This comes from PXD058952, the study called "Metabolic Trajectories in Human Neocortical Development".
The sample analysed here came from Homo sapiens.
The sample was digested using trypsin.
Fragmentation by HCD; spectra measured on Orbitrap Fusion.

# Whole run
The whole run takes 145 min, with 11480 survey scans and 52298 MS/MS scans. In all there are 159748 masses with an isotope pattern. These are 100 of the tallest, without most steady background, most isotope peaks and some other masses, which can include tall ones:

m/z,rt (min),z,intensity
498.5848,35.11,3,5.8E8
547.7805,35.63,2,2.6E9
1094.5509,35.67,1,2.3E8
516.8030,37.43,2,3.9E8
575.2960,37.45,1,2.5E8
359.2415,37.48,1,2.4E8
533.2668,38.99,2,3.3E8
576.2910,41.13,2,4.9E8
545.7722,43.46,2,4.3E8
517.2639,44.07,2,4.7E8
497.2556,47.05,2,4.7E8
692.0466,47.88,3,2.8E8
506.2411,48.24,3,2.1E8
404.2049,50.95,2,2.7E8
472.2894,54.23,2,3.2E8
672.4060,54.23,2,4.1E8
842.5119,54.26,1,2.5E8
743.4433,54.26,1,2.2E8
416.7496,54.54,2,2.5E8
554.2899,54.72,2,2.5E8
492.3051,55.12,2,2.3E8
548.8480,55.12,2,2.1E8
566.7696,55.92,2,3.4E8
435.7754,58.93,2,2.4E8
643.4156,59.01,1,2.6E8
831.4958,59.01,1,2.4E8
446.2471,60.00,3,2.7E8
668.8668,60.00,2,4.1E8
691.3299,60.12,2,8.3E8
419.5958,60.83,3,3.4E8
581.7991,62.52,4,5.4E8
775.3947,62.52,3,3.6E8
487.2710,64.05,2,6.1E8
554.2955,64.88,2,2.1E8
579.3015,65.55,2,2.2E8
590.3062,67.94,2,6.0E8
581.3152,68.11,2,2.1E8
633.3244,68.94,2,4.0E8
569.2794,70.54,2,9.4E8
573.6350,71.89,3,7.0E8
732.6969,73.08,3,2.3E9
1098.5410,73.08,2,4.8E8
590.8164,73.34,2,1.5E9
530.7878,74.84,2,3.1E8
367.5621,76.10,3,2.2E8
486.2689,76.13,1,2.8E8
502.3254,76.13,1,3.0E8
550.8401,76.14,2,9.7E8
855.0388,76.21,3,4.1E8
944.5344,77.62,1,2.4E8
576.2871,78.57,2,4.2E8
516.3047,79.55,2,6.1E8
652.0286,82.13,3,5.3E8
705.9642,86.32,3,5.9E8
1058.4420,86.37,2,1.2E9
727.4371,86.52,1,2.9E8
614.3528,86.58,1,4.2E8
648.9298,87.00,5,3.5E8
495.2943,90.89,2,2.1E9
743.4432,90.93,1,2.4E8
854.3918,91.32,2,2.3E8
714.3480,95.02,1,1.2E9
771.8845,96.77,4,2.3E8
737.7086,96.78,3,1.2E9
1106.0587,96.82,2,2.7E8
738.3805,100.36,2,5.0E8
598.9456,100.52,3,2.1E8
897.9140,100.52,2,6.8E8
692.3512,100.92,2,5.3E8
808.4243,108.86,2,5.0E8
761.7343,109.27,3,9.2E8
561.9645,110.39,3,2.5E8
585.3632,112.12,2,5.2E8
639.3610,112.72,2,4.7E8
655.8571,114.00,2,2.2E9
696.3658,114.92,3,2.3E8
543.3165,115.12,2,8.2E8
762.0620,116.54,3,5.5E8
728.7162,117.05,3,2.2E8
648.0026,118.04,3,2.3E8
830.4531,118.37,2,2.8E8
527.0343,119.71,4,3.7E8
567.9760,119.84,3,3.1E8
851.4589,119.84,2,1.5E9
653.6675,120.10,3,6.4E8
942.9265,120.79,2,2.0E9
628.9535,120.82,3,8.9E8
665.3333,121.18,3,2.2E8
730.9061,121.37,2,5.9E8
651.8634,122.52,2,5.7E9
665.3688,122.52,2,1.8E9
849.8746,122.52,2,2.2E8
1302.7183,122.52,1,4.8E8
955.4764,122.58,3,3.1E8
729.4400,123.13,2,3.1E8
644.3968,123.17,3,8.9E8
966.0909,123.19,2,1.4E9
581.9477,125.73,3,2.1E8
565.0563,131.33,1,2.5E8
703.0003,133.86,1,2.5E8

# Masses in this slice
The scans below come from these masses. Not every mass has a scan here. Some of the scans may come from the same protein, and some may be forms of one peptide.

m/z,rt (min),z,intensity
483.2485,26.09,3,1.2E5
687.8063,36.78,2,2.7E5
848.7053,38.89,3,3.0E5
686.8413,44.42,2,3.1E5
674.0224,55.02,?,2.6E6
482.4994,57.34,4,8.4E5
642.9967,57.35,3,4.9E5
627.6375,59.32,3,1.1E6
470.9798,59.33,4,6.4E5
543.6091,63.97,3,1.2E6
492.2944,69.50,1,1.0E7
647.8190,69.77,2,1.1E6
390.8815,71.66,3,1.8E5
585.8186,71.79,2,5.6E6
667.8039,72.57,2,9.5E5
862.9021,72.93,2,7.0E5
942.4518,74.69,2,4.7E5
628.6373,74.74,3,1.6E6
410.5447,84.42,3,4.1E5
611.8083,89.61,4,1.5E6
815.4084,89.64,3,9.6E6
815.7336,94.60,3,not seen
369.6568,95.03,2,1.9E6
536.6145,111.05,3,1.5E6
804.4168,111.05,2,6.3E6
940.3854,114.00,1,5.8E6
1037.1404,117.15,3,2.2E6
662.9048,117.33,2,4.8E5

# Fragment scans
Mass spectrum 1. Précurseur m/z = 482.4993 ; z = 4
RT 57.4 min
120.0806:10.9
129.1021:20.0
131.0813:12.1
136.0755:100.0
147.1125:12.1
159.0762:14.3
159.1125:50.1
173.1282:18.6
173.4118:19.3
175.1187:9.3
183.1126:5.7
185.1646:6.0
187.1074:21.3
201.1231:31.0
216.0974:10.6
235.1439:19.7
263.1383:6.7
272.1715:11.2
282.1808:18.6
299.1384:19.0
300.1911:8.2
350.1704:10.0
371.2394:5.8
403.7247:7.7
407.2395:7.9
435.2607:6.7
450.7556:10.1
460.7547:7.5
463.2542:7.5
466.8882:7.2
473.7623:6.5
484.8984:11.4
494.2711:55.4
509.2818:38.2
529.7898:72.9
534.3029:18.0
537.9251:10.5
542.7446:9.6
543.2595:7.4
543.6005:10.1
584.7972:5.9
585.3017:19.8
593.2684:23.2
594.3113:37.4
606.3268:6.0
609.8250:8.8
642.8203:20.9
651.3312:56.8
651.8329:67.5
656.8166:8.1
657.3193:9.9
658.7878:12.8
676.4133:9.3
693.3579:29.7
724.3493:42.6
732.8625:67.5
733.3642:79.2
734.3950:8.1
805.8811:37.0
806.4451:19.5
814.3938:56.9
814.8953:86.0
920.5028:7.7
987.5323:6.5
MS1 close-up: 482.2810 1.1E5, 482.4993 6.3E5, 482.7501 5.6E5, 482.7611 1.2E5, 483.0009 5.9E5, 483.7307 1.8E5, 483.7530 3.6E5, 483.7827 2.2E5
Peptide call: ISVYYNEASSHK[Methyl]YVPR
Reliability: 0.90
Fragment assignments: 131.08 [internal-AS-CO], 136.08 [immonium Y], 159.08 [internal-AS], 159.11 [internal-SV-CO], 173.13 [a2], 175.12 [y1], 183.11 [b2-H2O], 187.11 [internal-SV], 201.12 [b2], 235.14 [internal-VY-CO], 263.14 [internal-VY], 272.17 [y2], 282.18 [b3-H2O], 300.19 [b3], 350.17 [internal-SVY], 371.24 [y3], 407.24 [y6²⁺], 435.26 [a4], 450.76 [y7²⁺], 463.25 [b4], 494.27 [y8²⁺], 529.79 [y9²⁺], 534.30 [y4], 585.30 [y10-H2O²⁺], 594.31 [y10²⁺], 642.82 [y11-NH3²⁺], 651.33 [y11²⁺], 651.83 [y11²⁺ isotope], 676.41 [y5], 724.35 [y12-NH3²⁺], 732.86 [y12²⁺], 733.36 [y12²⁺ isotope], 805.88 [y13-NH3²⁺], 814.39 [y13²⁺], 814.90 [y13²⁺ isotope], 987.53 [y8]

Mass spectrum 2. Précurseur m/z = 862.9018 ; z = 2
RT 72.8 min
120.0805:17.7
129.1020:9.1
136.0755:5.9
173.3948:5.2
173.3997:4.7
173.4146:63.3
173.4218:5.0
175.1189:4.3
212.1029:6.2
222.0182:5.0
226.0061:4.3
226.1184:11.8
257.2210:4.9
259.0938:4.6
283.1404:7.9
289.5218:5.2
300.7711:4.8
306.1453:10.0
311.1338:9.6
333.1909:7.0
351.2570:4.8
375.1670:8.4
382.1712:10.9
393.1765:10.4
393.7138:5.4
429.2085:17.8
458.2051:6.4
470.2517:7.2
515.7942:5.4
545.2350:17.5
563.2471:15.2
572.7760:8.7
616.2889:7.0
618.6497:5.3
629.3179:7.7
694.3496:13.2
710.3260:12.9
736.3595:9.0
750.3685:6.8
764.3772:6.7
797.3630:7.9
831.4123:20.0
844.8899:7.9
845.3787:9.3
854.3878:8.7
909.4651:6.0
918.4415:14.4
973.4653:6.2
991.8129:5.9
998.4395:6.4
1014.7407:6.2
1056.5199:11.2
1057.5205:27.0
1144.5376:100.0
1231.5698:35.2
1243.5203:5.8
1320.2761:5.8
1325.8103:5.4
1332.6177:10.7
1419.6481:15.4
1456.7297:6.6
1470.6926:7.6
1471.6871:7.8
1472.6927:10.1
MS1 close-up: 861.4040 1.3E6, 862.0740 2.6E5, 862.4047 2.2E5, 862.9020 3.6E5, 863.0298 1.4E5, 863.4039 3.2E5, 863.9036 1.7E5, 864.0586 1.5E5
Peptide call: TGFSTSPESPYTHWK
Reliability: 0.99
Fragment assignments: 120.08 [immonium F], 129.10 [y1-H2O], 136.08 [immonium Y], 306.15 [b3], 333.19 [y2], 375.17 [b4-H2O], 393.18 [b4], 470.25 [y3], 563.25 [b6-H2O], 572.78 [y9²⁺], 616.29 [y10²⁺], 710.33 [y12²⁺], 831.41 [y6], 854.39 [precursor-NH3²⁺], 918.44 [y7], 1144.54 [y9], 1231.57 [y10], 1332.62 [y11], 1419.65 [y12]

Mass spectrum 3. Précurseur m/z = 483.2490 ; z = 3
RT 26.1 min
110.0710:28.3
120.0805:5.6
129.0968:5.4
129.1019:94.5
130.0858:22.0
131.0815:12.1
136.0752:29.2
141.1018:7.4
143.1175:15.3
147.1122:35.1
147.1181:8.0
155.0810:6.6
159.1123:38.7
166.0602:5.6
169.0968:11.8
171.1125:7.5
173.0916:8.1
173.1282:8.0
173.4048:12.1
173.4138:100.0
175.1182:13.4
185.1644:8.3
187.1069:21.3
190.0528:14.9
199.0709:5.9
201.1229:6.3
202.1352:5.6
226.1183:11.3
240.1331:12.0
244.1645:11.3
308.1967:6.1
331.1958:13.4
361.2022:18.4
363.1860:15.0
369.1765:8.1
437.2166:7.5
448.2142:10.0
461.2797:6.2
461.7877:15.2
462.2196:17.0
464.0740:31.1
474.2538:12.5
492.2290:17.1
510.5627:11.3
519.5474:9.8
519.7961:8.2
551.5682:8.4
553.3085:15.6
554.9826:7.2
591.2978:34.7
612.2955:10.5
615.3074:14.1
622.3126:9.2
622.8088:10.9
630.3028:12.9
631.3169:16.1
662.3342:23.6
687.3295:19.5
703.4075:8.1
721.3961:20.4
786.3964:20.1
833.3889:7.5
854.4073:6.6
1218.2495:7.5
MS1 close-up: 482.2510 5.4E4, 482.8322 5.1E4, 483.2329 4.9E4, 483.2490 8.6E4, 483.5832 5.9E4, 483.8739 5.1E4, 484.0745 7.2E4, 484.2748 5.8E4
Peptide call: SVEKENVAVESEK
Reliability: 0.99
Fragment assignments: 129.10 [y1-H2O], 130.09 [y1-NH3], 147.11 [y1], 159.11 [a2], 169.10 [b2-H2O], 173.09 [y3-H2O²⁺], 187.11 [b2], 363.19 [y3], 492.23 [y4], 591.30 [y5], 622.31 [y11-H2O²⁺], 622.81 [y11-NH3²⁺], 631.32 [y11²⁺], 662.33 [y6], 687.33 [b6], 786.40 [b7]

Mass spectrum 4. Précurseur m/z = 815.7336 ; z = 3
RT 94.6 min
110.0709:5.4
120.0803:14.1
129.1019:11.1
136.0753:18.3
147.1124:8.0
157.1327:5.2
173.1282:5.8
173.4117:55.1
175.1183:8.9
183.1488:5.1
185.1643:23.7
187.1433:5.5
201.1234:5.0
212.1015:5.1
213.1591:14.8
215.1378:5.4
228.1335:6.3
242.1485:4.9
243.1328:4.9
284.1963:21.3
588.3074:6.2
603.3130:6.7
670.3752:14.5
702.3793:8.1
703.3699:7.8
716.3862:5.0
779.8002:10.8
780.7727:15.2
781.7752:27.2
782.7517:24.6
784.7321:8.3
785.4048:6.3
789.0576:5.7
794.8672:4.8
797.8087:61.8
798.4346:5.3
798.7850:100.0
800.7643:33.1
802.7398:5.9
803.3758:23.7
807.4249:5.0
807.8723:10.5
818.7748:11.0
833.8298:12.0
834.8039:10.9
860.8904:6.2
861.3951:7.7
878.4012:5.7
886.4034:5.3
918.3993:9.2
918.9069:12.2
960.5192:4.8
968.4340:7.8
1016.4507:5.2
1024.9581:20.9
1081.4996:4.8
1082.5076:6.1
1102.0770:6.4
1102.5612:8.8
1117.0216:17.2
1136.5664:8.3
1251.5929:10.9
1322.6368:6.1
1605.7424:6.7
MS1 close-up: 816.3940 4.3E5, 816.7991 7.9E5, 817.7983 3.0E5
Peptide call: VIAINVDDPDAAN[Deamidated]YNDINDVKR
Reliability: 0.85
Fragment assignments: 136.08 [immonium Y], 175.12 [y1], 185.16 [a2], 213.16 [b2], 284.20 [b3], 794.87 [y14-NH3²⁺], 803.38 [y14²⁺], 860.89 [y15²⁺], 861.40 [y15²⁺ isotope], 918.40 [y16²⁺], 918.91 [y16²⁺ isotope], 1016.45 [y18-NH3²⁺], 1024.96 [y18²⁺], 1081.50 [y19²⁺], 1117.02 [y20²⁺], 1136.57 [y9], 1251.59 [y10], 1322.64 [y11], 1605.74 [y14]

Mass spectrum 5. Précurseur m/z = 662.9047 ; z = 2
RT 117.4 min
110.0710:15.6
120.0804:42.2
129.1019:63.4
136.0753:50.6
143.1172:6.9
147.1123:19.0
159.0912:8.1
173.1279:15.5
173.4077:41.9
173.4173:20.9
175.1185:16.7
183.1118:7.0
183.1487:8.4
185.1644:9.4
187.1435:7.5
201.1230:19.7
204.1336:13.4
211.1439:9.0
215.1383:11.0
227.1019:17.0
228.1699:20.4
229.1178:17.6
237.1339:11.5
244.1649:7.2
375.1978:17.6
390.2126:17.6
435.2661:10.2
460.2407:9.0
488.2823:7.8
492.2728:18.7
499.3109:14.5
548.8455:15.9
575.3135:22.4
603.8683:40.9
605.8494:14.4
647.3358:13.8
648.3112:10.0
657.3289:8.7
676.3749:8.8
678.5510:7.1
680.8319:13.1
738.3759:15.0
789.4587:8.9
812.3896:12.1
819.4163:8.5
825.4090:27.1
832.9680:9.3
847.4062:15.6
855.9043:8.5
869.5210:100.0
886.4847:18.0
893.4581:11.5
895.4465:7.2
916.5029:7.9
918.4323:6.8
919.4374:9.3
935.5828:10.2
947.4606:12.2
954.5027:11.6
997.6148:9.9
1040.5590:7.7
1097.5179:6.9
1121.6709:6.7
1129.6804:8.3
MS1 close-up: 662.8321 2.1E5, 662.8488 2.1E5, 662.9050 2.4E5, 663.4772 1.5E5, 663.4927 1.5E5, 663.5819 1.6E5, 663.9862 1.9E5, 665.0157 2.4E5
Peptide call: IDVKPLGVIWGK
Reliability: 0.99
Fragment assignments: 129.10 [y1-H2O], 147.11 [y1], 159.09 [immonium W], 201.12 [a2], 204.13 [y2], 229.12 [b2], 390.21 [y3], 435.27 [y8²⁺], 499.31 [y9²⁺], 548.85 [y10²⁺], 869.52 [y8], 935.58 [b9], 997.61 [y9], 1121.67 [b10]

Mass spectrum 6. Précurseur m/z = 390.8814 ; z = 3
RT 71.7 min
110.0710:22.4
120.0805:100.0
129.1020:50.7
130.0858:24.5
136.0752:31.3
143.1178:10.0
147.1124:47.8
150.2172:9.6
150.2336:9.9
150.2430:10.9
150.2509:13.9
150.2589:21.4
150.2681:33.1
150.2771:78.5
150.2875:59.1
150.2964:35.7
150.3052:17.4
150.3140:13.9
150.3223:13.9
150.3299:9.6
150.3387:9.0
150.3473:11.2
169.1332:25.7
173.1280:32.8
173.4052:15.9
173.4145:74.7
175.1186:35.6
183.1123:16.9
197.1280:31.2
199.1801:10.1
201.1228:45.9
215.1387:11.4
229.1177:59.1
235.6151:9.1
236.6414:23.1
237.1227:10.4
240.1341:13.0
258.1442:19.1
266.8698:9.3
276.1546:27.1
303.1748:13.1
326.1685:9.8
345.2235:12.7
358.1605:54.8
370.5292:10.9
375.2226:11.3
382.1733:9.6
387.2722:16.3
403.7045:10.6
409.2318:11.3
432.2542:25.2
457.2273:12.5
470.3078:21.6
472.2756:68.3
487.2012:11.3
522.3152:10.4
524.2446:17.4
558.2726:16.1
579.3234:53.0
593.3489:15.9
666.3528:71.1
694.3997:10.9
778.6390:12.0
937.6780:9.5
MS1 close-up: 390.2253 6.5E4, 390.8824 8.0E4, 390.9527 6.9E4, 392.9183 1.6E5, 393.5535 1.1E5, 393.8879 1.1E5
Peptide call: VEEVELPVEK
Reliability: 0.99
Fragment assignments: 129.10 [y1-H2O], 130.09 [y1-NH3], 147.11 [y1], 201.12 [a2], 229.12 [b2], 236.64 [y4²⁺], 258.14 [y2-H2O], 276.15 [y2], 326.17 [internal-PVE], 358.16 [b3], 375.22 [y3], 457.23 [b4], 472.28 [y4], 487.20 [internal-EEVE]

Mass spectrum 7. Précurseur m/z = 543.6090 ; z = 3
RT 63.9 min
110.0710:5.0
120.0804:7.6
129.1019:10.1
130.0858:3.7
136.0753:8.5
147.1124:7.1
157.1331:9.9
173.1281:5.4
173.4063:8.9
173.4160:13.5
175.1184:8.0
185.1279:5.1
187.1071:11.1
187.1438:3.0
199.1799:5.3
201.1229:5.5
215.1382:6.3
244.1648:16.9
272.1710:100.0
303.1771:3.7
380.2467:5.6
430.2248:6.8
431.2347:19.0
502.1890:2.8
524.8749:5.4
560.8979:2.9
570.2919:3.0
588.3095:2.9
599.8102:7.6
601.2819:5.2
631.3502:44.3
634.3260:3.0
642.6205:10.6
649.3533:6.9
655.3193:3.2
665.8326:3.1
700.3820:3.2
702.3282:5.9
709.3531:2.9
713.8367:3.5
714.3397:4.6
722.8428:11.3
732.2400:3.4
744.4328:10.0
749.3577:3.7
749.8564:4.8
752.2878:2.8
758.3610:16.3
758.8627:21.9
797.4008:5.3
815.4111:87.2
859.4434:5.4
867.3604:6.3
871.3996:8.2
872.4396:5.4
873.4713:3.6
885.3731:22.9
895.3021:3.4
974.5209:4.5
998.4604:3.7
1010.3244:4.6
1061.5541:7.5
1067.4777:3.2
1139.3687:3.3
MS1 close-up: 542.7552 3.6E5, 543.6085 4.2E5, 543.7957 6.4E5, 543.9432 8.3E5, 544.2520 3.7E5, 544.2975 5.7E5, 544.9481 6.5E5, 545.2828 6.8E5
Peptide call: LADMHSTEISLQQR
Reliability: 0.99
Fragment assignments: 110.07 [immonium H], 157.13 [a2], 175.12 [y1], 185.13 [b2], 303.18 [y2], 431.23 [y3], 599.81 [y10²⁺], 631.35 [y5], 713.84 [y12-H2O²⁺], 714.34 [y12-H2O²⁺ isotope], 722.84 [y12²⁺], 744.43 [y6], 749.36 [y13-H2O²⁺], 749.86 [y13-H2O²⁺ isotope], 758.36 [y13²⁺], 758.86 [y13²⁺ isotope], 867.36 [b8-H2O], 873.47 [y7], 885.37 [b8], 974.52 [y8], 998.46 [b9], 1061.55 [y9], 1067.48 [b10-H2O]

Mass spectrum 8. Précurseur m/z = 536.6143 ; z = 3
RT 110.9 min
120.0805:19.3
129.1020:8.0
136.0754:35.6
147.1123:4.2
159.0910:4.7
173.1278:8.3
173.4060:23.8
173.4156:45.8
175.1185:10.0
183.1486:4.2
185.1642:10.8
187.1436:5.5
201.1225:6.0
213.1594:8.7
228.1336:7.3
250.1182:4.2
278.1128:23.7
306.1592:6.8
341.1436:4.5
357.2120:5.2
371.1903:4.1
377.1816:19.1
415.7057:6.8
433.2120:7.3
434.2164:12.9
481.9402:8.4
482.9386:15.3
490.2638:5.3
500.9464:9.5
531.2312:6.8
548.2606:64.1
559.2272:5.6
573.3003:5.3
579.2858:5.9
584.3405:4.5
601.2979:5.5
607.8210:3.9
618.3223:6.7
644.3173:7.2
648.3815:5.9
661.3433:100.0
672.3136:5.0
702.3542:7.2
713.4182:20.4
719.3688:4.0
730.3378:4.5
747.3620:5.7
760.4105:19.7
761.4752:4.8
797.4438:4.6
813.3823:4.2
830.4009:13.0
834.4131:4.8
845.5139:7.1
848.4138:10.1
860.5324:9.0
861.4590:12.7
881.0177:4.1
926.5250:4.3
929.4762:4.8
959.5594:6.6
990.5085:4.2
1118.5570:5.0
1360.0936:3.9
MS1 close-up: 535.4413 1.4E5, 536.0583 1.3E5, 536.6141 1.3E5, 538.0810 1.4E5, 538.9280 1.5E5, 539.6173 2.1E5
Peptide call: YNVLGAETVLNQMR
Reliability: 0.99
Fragment assignments: 136.08 [immonium Y], 173.13 [internal-TV-CO], 175.12 [y1], 185.16 [internal-VL-CO], 201.12 [internal-TV], 213.16 [internal-VL], 228.13 [internal-LN], 250.12 [a2], 278.11 [b2], 306.16 [y2], 371.19 [internal-LGAE], 377.18 [b3], 434.22 [y3], 490.26 [b4], 531.23 [y4-NH3], 548.26 [y4], 601.30 [b6-NH3], 618.32 [b6], 644.32 [y5-NH3], 661.34 [y5], 719.37 [a7], 730.34 [b7-NH3], 747.36 [b7], 760.41 [y6], 830.40 [b8-H2O], 848.41 [b8], 861.46 [y7], 929.48 [b9-H2O], 990.51 [y8], 1118.56 [y10]

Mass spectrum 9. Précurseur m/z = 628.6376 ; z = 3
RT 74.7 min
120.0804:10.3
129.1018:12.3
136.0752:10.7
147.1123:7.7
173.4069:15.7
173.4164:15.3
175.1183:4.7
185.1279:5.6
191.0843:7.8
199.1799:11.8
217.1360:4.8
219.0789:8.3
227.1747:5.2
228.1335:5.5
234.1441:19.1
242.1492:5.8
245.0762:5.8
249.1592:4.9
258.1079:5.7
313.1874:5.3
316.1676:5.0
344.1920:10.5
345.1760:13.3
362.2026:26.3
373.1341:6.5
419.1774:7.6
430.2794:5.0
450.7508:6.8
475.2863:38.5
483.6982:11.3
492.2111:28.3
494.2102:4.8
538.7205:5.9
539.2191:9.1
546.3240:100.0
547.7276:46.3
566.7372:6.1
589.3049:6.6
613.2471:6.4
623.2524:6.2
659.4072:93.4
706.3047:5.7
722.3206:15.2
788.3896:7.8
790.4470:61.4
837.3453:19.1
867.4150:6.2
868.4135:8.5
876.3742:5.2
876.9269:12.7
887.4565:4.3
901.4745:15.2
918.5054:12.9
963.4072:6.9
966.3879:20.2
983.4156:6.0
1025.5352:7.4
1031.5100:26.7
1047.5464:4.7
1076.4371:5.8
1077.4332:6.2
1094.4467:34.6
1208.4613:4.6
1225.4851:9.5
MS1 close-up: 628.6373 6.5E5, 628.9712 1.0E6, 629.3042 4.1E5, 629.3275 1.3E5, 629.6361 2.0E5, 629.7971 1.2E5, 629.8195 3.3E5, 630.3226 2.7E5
Peptide call: MSM[Oxidation]KEVDEQMLAIQSK
Reliability: 0.95
Fragment assignments: 129.10 [y1-H2O], 147.11 [y1], 185.13 [internal-LA], 191.08 [a2], 219.08 [b2], 234.14 [y2], 242.15 [internal-IQ], 245.08 [internal-DE], 258.11 [internal-EQ], 313.19 [internal-AIQ], 316.17 [internal-MLA], 344.19 [y3-H2O], 345.18 [y3-NH3], 362.20 [y3], 373.13 [internal-DEQ], 419.18 [b7²⁺], 450.75 [y8-H2O²⁺], 475.29 [y4], 483.70 [b8²⁺], 492.21 [internal-SM[Oxidation]KE], 494.21 [b4], 538.72 [b9-H2O²⁺], 539.22 [b9-NH3²⁺], 546.32 [y5], 547.73 [b9²⁺], 613.25 [b10²⁺], 623.25 [b5], 659.41 [y6], 722.32 [b6], 790.45 [y7], 837.35 [b7], 868.41 [y15-NH3²⁺], 876.93 [y15²⁺], 901.47 [y8-NH3], 918.51 [y8], 966.39 [b8], 1047.55 [y9], 1076.44 [b9-H2O], 1077.43 [b9-H2O isotope], 1094.45 [b9], 1208.46 [b10-NH3], 1225.49 [b10]

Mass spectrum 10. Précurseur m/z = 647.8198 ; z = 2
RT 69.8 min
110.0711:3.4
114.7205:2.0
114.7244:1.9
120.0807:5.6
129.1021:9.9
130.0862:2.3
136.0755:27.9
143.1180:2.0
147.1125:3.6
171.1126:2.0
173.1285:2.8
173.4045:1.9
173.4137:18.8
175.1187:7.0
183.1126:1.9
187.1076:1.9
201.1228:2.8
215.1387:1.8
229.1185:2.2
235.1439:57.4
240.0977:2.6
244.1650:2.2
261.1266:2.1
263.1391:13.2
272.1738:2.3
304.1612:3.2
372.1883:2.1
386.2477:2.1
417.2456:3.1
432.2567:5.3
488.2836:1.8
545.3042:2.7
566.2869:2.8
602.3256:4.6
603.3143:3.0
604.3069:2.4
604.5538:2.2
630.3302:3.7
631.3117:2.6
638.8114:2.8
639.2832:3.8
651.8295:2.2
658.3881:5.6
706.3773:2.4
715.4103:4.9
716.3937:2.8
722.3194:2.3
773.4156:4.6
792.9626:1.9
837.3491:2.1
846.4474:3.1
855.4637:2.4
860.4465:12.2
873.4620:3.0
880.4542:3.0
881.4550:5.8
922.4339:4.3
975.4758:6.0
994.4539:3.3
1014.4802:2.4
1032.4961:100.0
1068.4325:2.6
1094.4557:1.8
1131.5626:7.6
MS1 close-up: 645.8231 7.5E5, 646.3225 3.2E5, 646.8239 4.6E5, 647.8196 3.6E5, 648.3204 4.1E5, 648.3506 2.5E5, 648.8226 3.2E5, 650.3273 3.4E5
Peptide call: YVGDSDLQLER
Reliability: 0.99
Fragment assignments: 136.08 [immonium Y], 175.12 [y1], 201.12 [internal-DL-CO], 229.12 [internal-DL], 235.14 [a2], 263.14 [b2], 304.16 [y2], 417.25 [y3], 545.30 [y4], 566.29 [y10²⁺], 638.81 [precursor-H2O²⁺], 658.39 [y5], 773.42 [y6], 860.45 [y7], 975.48 [y8], 1014.48 [y9-H2O], 1032.50 [y9], 1131.56 [y10]

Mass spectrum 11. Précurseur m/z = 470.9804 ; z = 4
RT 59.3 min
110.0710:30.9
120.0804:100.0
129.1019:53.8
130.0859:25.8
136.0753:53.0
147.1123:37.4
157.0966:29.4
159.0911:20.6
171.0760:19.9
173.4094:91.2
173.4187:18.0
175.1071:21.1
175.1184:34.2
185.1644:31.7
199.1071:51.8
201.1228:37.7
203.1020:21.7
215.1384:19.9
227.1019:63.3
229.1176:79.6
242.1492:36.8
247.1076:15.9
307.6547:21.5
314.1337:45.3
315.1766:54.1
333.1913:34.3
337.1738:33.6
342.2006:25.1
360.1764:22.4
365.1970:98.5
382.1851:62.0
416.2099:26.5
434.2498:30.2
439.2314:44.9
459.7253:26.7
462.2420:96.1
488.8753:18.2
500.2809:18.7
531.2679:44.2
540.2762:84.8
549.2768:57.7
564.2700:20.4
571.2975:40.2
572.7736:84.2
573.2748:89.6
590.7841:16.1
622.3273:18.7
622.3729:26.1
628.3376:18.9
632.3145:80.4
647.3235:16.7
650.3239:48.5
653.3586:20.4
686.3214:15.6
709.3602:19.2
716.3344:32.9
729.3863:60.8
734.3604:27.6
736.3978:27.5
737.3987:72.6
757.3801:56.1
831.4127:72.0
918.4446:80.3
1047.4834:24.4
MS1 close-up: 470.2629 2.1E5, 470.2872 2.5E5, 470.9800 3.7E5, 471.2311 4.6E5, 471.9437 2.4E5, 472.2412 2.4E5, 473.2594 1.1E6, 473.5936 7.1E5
Against scan 2, this peptide measures about 156.10 Da heavier. Recurring here: that scan's y2, y6, y7 and y9²⁺. Shifted by that mass: scan 2's b3 to 462.24 (b4 here), b4 to 549.28 (b5 here).
Peptide call: RTGFSTSPESPYTHWK
Reliability: 0.99
Fragment assignments: 110.07 [immonium H], 120.08 [immonium F], 129.10 [y1-H2O], 130.09 [y1-NH3], 136.08 [immonium Y], 147.11 [y1], 159.09 [immonium W], 199.11 [internal-PE-CO], 227.10 [internal-PE], 314.13 [internal-SPE], 315.18 [b3], 333.19 [y2], 360.18 [b7-H2O²⁺], 382.19 [y9³⁺], 416.21 [y6²⁺], 434.25 [a4], 459.73 [y7²⁺], 462.24 [b4], 531.27 [b5-H2O], 549.28 [b5], 571.30 [y4], 572.77 [y9²⁺], 573.27 [y9²⁺ isotope], 622.33 [a6], 632.31 [b6-H2O], 650.32 [b6], 734.36 [y5], 831.41 [y6], 918.44 [y7], 1047.48 [y8]

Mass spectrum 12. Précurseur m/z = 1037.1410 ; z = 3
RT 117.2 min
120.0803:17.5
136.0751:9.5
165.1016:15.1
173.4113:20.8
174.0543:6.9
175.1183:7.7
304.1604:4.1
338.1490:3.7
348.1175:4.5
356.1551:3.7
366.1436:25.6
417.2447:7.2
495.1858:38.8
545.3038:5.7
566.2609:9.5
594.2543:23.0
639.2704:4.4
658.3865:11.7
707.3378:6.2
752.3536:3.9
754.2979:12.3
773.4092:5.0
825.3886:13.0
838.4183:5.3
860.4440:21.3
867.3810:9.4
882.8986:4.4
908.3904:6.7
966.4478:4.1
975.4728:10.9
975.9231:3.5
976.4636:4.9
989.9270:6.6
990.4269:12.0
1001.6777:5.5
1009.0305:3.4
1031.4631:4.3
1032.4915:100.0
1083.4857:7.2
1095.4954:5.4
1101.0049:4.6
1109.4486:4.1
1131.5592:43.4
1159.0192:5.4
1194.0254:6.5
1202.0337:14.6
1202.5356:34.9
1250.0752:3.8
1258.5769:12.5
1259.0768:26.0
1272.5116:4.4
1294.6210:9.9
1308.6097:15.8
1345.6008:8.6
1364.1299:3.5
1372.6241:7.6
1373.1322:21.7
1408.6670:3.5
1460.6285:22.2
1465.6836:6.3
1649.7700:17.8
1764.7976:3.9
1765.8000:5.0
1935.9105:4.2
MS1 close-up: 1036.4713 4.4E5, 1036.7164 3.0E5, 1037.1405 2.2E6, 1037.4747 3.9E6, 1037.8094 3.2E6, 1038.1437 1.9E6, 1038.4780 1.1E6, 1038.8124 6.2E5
Compared with scan 10, the neutral mass is about 1814.78 Da heavier. The peaks in common include that scan's y3, y4, y5, y6, y7, y8, y9 and y10.
Peptide call: FW[Dioxidation]EVISDEHGIDPSGNYVGDSDLQLER
Reliability: 0.90
Fragment assignments: 120.08 [immonium F], 136.08 [immonium Y], 175.12 [y1], 304.16 [y2], 338.15 [a2], 348.12 [internal-W[Dioxidation]E], 356.16 [internal-PSGN], 366.14 [b2], 417.24 [y3], 495.19 [b3], 545.30 [y4], 566.26 [a4], 594.25 [b4], 658.39 [y5], 707.34 [b5], 773.41 [y6], 825.39 [y15²⁺], 860.44 [y7], 882.90 [y16²⁺], 908.39 [b16²⁺], 975.47 [y8], 989.93 [b17²⁺], 990.43 [b17²⁺ isotope], 1031.46 [precursor-NH3³⁺], 1032.49 [y9], 1101.00 [y20²⁺], 1131.56 [y10], 1202.03 [y22²⁺], 1202.54 [y22²⁺ isotope], 1258.58 [y23²⁺], 1259.08 [y23²⁺ isotope], 1294.62 [y11], 1345.60 [b11], 1364.13 [y25-NH3²⁺], 1372.62 [y25²⁺], 1373.13 [y25²⁺ isotope], 1408.67 [y12], 1460.63 [b12], 1465.68 [y13], 1649.77 [y15], 1764.80 [y16], 1765.80 [y16 isotope]

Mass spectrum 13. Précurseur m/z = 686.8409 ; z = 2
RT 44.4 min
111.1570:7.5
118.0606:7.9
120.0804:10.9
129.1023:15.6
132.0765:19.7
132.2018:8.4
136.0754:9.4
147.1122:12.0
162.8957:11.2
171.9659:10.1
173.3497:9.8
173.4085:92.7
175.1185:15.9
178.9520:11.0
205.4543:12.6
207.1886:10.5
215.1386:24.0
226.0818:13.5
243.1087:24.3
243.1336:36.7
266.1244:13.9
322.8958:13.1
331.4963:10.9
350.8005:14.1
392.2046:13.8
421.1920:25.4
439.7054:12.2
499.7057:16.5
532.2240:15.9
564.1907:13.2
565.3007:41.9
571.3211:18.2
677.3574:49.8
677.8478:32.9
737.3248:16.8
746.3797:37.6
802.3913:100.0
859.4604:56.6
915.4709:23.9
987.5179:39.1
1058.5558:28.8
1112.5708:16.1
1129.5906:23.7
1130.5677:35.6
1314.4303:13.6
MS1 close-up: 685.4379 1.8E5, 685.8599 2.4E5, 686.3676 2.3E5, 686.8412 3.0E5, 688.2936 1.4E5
Peptide call: NQTNLPTENVDK
Reliability: 0.85
Fragment assignments: 129.10 [y1-H2O], 147.11 [y1], 226.08 [b2-NH3], 243.11 [b2], 802.39 [y7], 915.47 [y8], 1112.57 [y10-H2O], 1130.57 [y10]
Probably mixed in: ELAAQLNEEAKR (2+), giving 175.12 [y1], 243.13 [b2], 746.38 [y6], 859.46 [y7], 987.52 [y8], 1058.56 [y9], 1129.59 [y10]

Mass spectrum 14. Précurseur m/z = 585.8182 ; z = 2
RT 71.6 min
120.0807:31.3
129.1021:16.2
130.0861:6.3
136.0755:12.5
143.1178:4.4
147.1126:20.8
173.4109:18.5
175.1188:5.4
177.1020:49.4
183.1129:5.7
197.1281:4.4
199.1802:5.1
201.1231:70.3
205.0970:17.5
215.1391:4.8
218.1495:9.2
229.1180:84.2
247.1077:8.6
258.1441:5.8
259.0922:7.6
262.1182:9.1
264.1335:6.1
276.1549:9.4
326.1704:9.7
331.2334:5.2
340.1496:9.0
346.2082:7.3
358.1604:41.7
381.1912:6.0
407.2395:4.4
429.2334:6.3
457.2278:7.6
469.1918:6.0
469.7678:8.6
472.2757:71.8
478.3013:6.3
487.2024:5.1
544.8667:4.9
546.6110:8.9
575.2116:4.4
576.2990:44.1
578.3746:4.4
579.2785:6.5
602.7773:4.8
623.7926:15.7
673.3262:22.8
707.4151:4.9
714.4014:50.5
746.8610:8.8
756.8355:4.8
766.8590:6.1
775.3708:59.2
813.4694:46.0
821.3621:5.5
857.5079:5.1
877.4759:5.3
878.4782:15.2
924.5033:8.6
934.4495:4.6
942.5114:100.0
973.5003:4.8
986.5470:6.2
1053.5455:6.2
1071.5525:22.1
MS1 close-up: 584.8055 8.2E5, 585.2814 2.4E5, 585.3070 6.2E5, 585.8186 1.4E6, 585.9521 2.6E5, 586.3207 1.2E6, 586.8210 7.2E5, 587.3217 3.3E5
The same neutral mass as scan 6, at another charge and at about the same time. Shared peaks include that scan's b2, b3, b4, y1, y2 and y4.
Peptide call: VEEVELPVEK
Reliability: 0.99
Fragment assignments: 129.10 [y1-H2O], 130.09 [y1-NH3], 147.11 [y1], 197.13 [internal-PV], 201.12 [a2], 229.12 [b2], 258.14 [y2-H2O], 259.09 [internal-EE], 276.15 [y2], 326.17 [internal-PVE], 340.15 [b3-H2O], 358.16 [b3], 407.24 [y7²⁺], 429.23 [a4], 457.23 [b4], 472.28 [y4], 487.20 [internal-EEVE], 714.40 [y6], 813.47 [y7], 924.50 [y8-H2O], 942.51 [y8], 1053.55 [y9-H2O], 1071.55 [y9]

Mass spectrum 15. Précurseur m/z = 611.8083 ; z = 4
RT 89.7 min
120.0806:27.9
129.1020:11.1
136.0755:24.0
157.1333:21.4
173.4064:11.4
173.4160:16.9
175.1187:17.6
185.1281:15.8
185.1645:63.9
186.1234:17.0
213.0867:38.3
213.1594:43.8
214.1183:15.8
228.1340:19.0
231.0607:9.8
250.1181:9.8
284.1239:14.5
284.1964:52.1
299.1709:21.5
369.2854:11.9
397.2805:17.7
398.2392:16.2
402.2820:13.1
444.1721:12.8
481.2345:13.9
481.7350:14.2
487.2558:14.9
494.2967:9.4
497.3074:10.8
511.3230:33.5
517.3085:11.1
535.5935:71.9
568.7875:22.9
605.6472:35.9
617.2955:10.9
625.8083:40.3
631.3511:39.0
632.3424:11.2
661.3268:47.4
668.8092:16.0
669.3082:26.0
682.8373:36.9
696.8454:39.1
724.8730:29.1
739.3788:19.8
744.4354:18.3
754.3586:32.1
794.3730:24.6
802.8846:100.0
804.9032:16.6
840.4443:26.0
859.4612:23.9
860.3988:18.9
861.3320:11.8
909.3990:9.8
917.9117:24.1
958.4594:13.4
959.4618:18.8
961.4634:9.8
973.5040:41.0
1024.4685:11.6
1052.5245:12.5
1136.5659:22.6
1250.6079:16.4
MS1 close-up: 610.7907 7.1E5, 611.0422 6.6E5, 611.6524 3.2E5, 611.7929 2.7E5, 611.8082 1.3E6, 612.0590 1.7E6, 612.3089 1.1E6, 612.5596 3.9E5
Against scan 4, the neutral mass is about 0.97 Da lighter. Recurring here: scan 4's b2, b3, y1 and y9. Moved by the same mass, divided by the ion's charge: scan 4's y10 to 1250.61, y14²⁺ to 802.88, y15²⁺ to 860.40, y16²⁺ to 917.91, y18²⁺ to 1024.47.
Peptide call: VIAINVDDPDAANYNDINDVKR
Reliability: 0.99
Fragment assignments: 136.08 [immonium Y], 157.13 [internal-IA-CO], 175.12 [y1], 185.13 [internal-IA], 185.16 [a2], 186.12 [internal-NV-CO], 213.09 [internal-DP], 213.16 [b2], 214.12 [internal-NV], 228.13 [internal-IN], 231.06 [internal-DD], 284.12 [internal-PDA], 284.20 [b3], 299.17 [internal-AIN], 369.29 [a4], 397.28 [b4], 398.24 [internal-AINV], 402.28 [y3], 444.17 [internal-NVDD], 487.26 [y8²⁺], 494.30 [b5-NH3], 511.32 [b5], 517.31 [y4], 535.59 [y14³⁺], 568.79 [y9²⁺], 617.30 [y10-NH3²⁺], 625.81 [y10²⁺], 631.35 [y5], 661.33 [y11²⁺], 696.85 [y12²⁺], 744.44 [y6], 754.36 [y13²⁺], 794.37 [y14-NH3²⁺], 802.88 [y14²⁺], 840.44 [b8], 859.46 [y7], 860.40 [y15²⁺], 909.40 [y16-NH3²⁺], 917.91 [y16²⁺], 973.50 [y8], 1024.47 [y18²⁺], 1052.52 [b10], 1136.57 [y9], 1250.61 [y10]

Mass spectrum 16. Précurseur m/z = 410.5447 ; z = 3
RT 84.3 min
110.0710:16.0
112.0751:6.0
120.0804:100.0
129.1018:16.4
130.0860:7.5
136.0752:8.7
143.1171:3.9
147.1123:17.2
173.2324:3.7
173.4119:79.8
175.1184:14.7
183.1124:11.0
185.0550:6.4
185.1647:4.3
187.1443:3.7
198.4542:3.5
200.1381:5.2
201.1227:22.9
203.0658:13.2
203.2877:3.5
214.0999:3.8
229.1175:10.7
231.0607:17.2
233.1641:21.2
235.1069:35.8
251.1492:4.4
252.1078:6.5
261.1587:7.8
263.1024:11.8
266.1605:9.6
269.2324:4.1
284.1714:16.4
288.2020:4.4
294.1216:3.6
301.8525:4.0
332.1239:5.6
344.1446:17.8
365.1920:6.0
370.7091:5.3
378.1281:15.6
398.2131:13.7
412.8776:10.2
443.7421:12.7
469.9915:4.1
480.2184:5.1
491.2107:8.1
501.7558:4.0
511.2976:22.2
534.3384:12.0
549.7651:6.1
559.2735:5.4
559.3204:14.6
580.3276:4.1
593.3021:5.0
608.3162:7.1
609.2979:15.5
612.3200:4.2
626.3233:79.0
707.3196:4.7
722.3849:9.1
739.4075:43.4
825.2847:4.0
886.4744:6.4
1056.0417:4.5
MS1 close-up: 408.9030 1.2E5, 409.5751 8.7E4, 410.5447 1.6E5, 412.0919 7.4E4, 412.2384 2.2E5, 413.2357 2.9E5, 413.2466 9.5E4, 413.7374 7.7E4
Peptide call: LDDFLDLNHK
Reliability: 0.99
Fragment assignments: 110.07 [immonium H], 120.08 [immonium F], 129.10 [y1-H2O], 130.09 [y1-NH3], 147.11 [y1], 201.12 [a2], 203.07 [internal-DD-CO], 229.12 [b2], 231.06 [internal-DD], 233.16 [internal-FL-CO], 235.11 [internal-DF-CO], 252.11 [internal-NH], 261.16 [internal-FL], 263.10 [internal-DF], 266.16 [y2-H2O], 284.17 [y2], 344.14 [b3], 365.19 [internal-LNH], 378.13 [internal-DDF], 398.21 [y3], 443.74 [y7²⁺], 480.22 [internal-DLNH], 491.21 [b4], 511.30 [y4], 549.77 [y9-H2O²⁺], 608.32 [y5-H2O], 609.30 [y5-NH3], 626.32 [y5], 722.38 [y6-NH3], 739.41 [y6], 886.47 [y7]

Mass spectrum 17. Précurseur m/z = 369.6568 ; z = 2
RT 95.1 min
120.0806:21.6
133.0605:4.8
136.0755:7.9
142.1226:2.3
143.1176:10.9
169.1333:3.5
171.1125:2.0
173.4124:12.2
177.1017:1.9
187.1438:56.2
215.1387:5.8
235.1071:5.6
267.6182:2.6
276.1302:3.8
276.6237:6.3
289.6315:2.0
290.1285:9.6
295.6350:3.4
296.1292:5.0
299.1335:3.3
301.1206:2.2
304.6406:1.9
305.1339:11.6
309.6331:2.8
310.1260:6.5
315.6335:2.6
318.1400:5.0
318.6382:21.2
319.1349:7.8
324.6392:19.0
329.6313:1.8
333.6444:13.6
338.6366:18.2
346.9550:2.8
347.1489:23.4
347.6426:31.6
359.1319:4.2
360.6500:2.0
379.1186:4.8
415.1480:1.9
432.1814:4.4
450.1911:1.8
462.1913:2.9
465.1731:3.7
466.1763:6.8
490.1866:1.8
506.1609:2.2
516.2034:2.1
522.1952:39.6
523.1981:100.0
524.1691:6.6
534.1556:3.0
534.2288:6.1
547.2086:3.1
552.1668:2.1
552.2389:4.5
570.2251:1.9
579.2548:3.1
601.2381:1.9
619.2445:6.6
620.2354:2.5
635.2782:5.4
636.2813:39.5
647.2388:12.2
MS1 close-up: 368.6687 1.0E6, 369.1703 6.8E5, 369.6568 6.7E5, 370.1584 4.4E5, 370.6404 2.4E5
Peptide call: unknown

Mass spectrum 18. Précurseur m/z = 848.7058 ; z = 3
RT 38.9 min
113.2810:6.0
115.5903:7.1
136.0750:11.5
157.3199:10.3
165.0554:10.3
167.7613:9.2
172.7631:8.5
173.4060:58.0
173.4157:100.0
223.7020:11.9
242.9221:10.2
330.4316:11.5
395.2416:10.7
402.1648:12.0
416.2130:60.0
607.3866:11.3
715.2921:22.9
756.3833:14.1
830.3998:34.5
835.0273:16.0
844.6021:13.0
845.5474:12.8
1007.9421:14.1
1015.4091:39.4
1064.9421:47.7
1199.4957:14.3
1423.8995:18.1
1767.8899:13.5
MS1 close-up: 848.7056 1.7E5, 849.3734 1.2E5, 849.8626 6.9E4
Peptide call: REEDEPEERSGDETPGSEVPGDK
Reliability: 0.60
Fragment assignments: 416.21 [y4], 715.29 [b12²⁺], 1007.94 [y19²⁺], 1015.41 [b18²⁺], 1064.94 [b19²⁺], 1199.50 [b22²⁺]

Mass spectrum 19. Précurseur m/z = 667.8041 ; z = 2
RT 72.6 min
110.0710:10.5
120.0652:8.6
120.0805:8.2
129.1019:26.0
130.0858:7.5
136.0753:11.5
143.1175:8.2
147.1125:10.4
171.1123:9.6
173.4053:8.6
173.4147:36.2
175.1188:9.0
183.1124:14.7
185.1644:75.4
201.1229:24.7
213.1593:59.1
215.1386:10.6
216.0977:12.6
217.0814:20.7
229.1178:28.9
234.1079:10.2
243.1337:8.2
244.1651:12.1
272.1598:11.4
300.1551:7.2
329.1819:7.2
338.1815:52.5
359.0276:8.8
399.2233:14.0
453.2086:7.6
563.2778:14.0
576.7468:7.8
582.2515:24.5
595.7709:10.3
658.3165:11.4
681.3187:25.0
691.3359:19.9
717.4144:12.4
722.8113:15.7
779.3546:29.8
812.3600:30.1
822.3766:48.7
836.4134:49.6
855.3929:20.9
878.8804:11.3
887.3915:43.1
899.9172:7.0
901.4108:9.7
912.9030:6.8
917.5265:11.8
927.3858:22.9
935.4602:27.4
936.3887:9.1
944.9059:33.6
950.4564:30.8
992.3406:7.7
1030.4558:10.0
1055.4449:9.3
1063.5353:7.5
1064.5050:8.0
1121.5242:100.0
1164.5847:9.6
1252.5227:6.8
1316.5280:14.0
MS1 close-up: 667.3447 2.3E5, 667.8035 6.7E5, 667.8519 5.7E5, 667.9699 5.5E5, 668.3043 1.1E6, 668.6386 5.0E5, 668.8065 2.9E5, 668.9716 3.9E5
Peptide call: VLIEDTDDEANT
Reliability: 0.90
Fragment assignments: 120.07 [y1], 185.16 [a2], 213.16 [b2], 216.10 [y2-H2O], 217.08 [y2-NH3], 234.11 [y2], 901.41 [b8], 1030.46 [b9]
Probably mixed in: LDSELKNM[Oxidation]QDMVEDYR (3+), giving 175.12 [y1], 229.12 [b2], 338.18 [y2], 453.21 [y3], 582.25 [y4], 681.32 [y5], 812.36 [y6], 927.39 [y7], 1055.44 [y8], 1316.53 [y10]

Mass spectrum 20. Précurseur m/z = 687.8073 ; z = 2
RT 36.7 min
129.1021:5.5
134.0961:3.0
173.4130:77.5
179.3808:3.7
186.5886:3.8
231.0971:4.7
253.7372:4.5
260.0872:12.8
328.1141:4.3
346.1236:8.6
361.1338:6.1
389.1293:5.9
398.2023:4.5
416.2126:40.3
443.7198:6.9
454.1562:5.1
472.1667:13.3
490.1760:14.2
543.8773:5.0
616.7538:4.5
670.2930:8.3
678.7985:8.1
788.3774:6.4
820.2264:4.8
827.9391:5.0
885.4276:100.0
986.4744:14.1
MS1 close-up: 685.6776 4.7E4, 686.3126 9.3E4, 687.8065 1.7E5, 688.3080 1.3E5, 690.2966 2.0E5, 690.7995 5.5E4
Peptide call: SGDETPGSEVPGDK
Reliability: 0.90
Fragment assignments: 129.10 [y1-H2O], 231.10 [internal-ET], 260.09 [b3], 328.11 [internal-DET-H2O], 346.12 [internal-DET], 361.13 [a4], 389.13 [b4], 398.20 [y4-H2O], 416.21 [y4], 472.17 [b5-H2O], 490.18 [b5], 678.80 [precursor-H2O²⁺], 788.38 [y8], 885.43 [y9], 986.47 [y10]

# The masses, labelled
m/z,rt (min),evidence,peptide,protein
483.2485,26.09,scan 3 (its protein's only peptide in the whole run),SVEKENVAVESEK,CCDC9 (rests on one peptide)
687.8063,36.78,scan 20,SGDETPGSEVPGDK,HNRNPUL2
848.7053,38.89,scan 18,REEDEPEERSGDETPGSEVPGDK (uncertain),"HNRNPUL2, if the peptide is right"
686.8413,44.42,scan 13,NQTNLPTENVDK,TCAF1
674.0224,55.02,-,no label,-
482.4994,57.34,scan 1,ISVYYNEASSHK[Methyl]YVPR,TUBB3
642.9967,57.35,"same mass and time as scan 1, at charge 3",ISVYYNEASSHK[Methyl]YVPR,TUBB3
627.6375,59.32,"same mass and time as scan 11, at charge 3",RTGFSTSPESPYTHWK,PRMT1
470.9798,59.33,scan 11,RTGFSTSPESPYTHWK,PRMT1
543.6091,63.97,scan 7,LADMHSTEISLQQR,NUP155
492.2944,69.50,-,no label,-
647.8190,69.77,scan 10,YVGDSDLQLER,TUBB3
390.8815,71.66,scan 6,VEEVELPVEK,PRMT1 (or a close relative)
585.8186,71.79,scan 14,VEEVELPVEK,PRMT1 (or a close relative)
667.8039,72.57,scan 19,VLIEDTDDEANT,XPR1
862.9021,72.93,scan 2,TGFSTSPESPYTHWK,PRMT1
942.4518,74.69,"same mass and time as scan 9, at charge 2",MSM[Oxidation]KEVDEQMLAIQSK,TUBB3 (or a close relative)
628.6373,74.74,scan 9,MSM[Oxidation]KEVDEQMLAIQSK,TUBB3 (or a close relative)
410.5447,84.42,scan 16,LDDFLDLNHK,UBLCP1
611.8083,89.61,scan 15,VIAINVDDPDAANYNDINDVKR,PPA1
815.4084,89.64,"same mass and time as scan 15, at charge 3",VIAINVDDPDAANYNDINDVKR,PPA1
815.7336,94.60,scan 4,VIAINVDDPDAAN[Deamidated]YNDINDVKR,PPA1
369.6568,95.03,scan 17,no label,-
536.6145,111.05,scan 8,YNVLGAETVLNQMR,HNRNPUL2
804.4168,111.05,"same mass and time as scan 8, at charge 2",YNVLGAETVLNQMR,HNRNPUL2
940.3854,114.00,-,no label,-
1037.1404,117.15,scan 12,FW[Dioxidation]EVISDEHGIDPSGNYVGDSDLQLER,TUBB3
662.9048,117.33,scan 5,IDVKPLGVIWGK,UBLCP1

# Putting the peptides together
- Scans 1, 9, 10 and 12: 4 peptides of Tubulin beta-3 chain (TUBB3, Q13509). These scans cover residues 20-62 and 321-336 of its 450 residues. 1 of the peptides could also come from a close relative.
- Scans 2, 6, 11 and 14: 3 peptides of Protein arginine N-methyltransferase 1 (PRMT1, Q99873). These scans cover residues 146-155 and 298-313 of its 371 residues. 1 of the peptides could also come from a close relative.
- Scans 5 and 16: 2 peptides of Ubiquitin-like domain-containing CTD phosphatase 1 (UBLCP1, Q8WVY7). These scans cover residues 227-238 and 297-306 of its 318 residues.
- Scans 8 and 20: 2 peptides of Heterogeneous nuclear ribonucleoprotein U-like protein 2 (HNRNPUL2, Q1KMD3). These scans cover residues 161-174 and 481-494 of its 747 residues. Scan 18 may belong here too.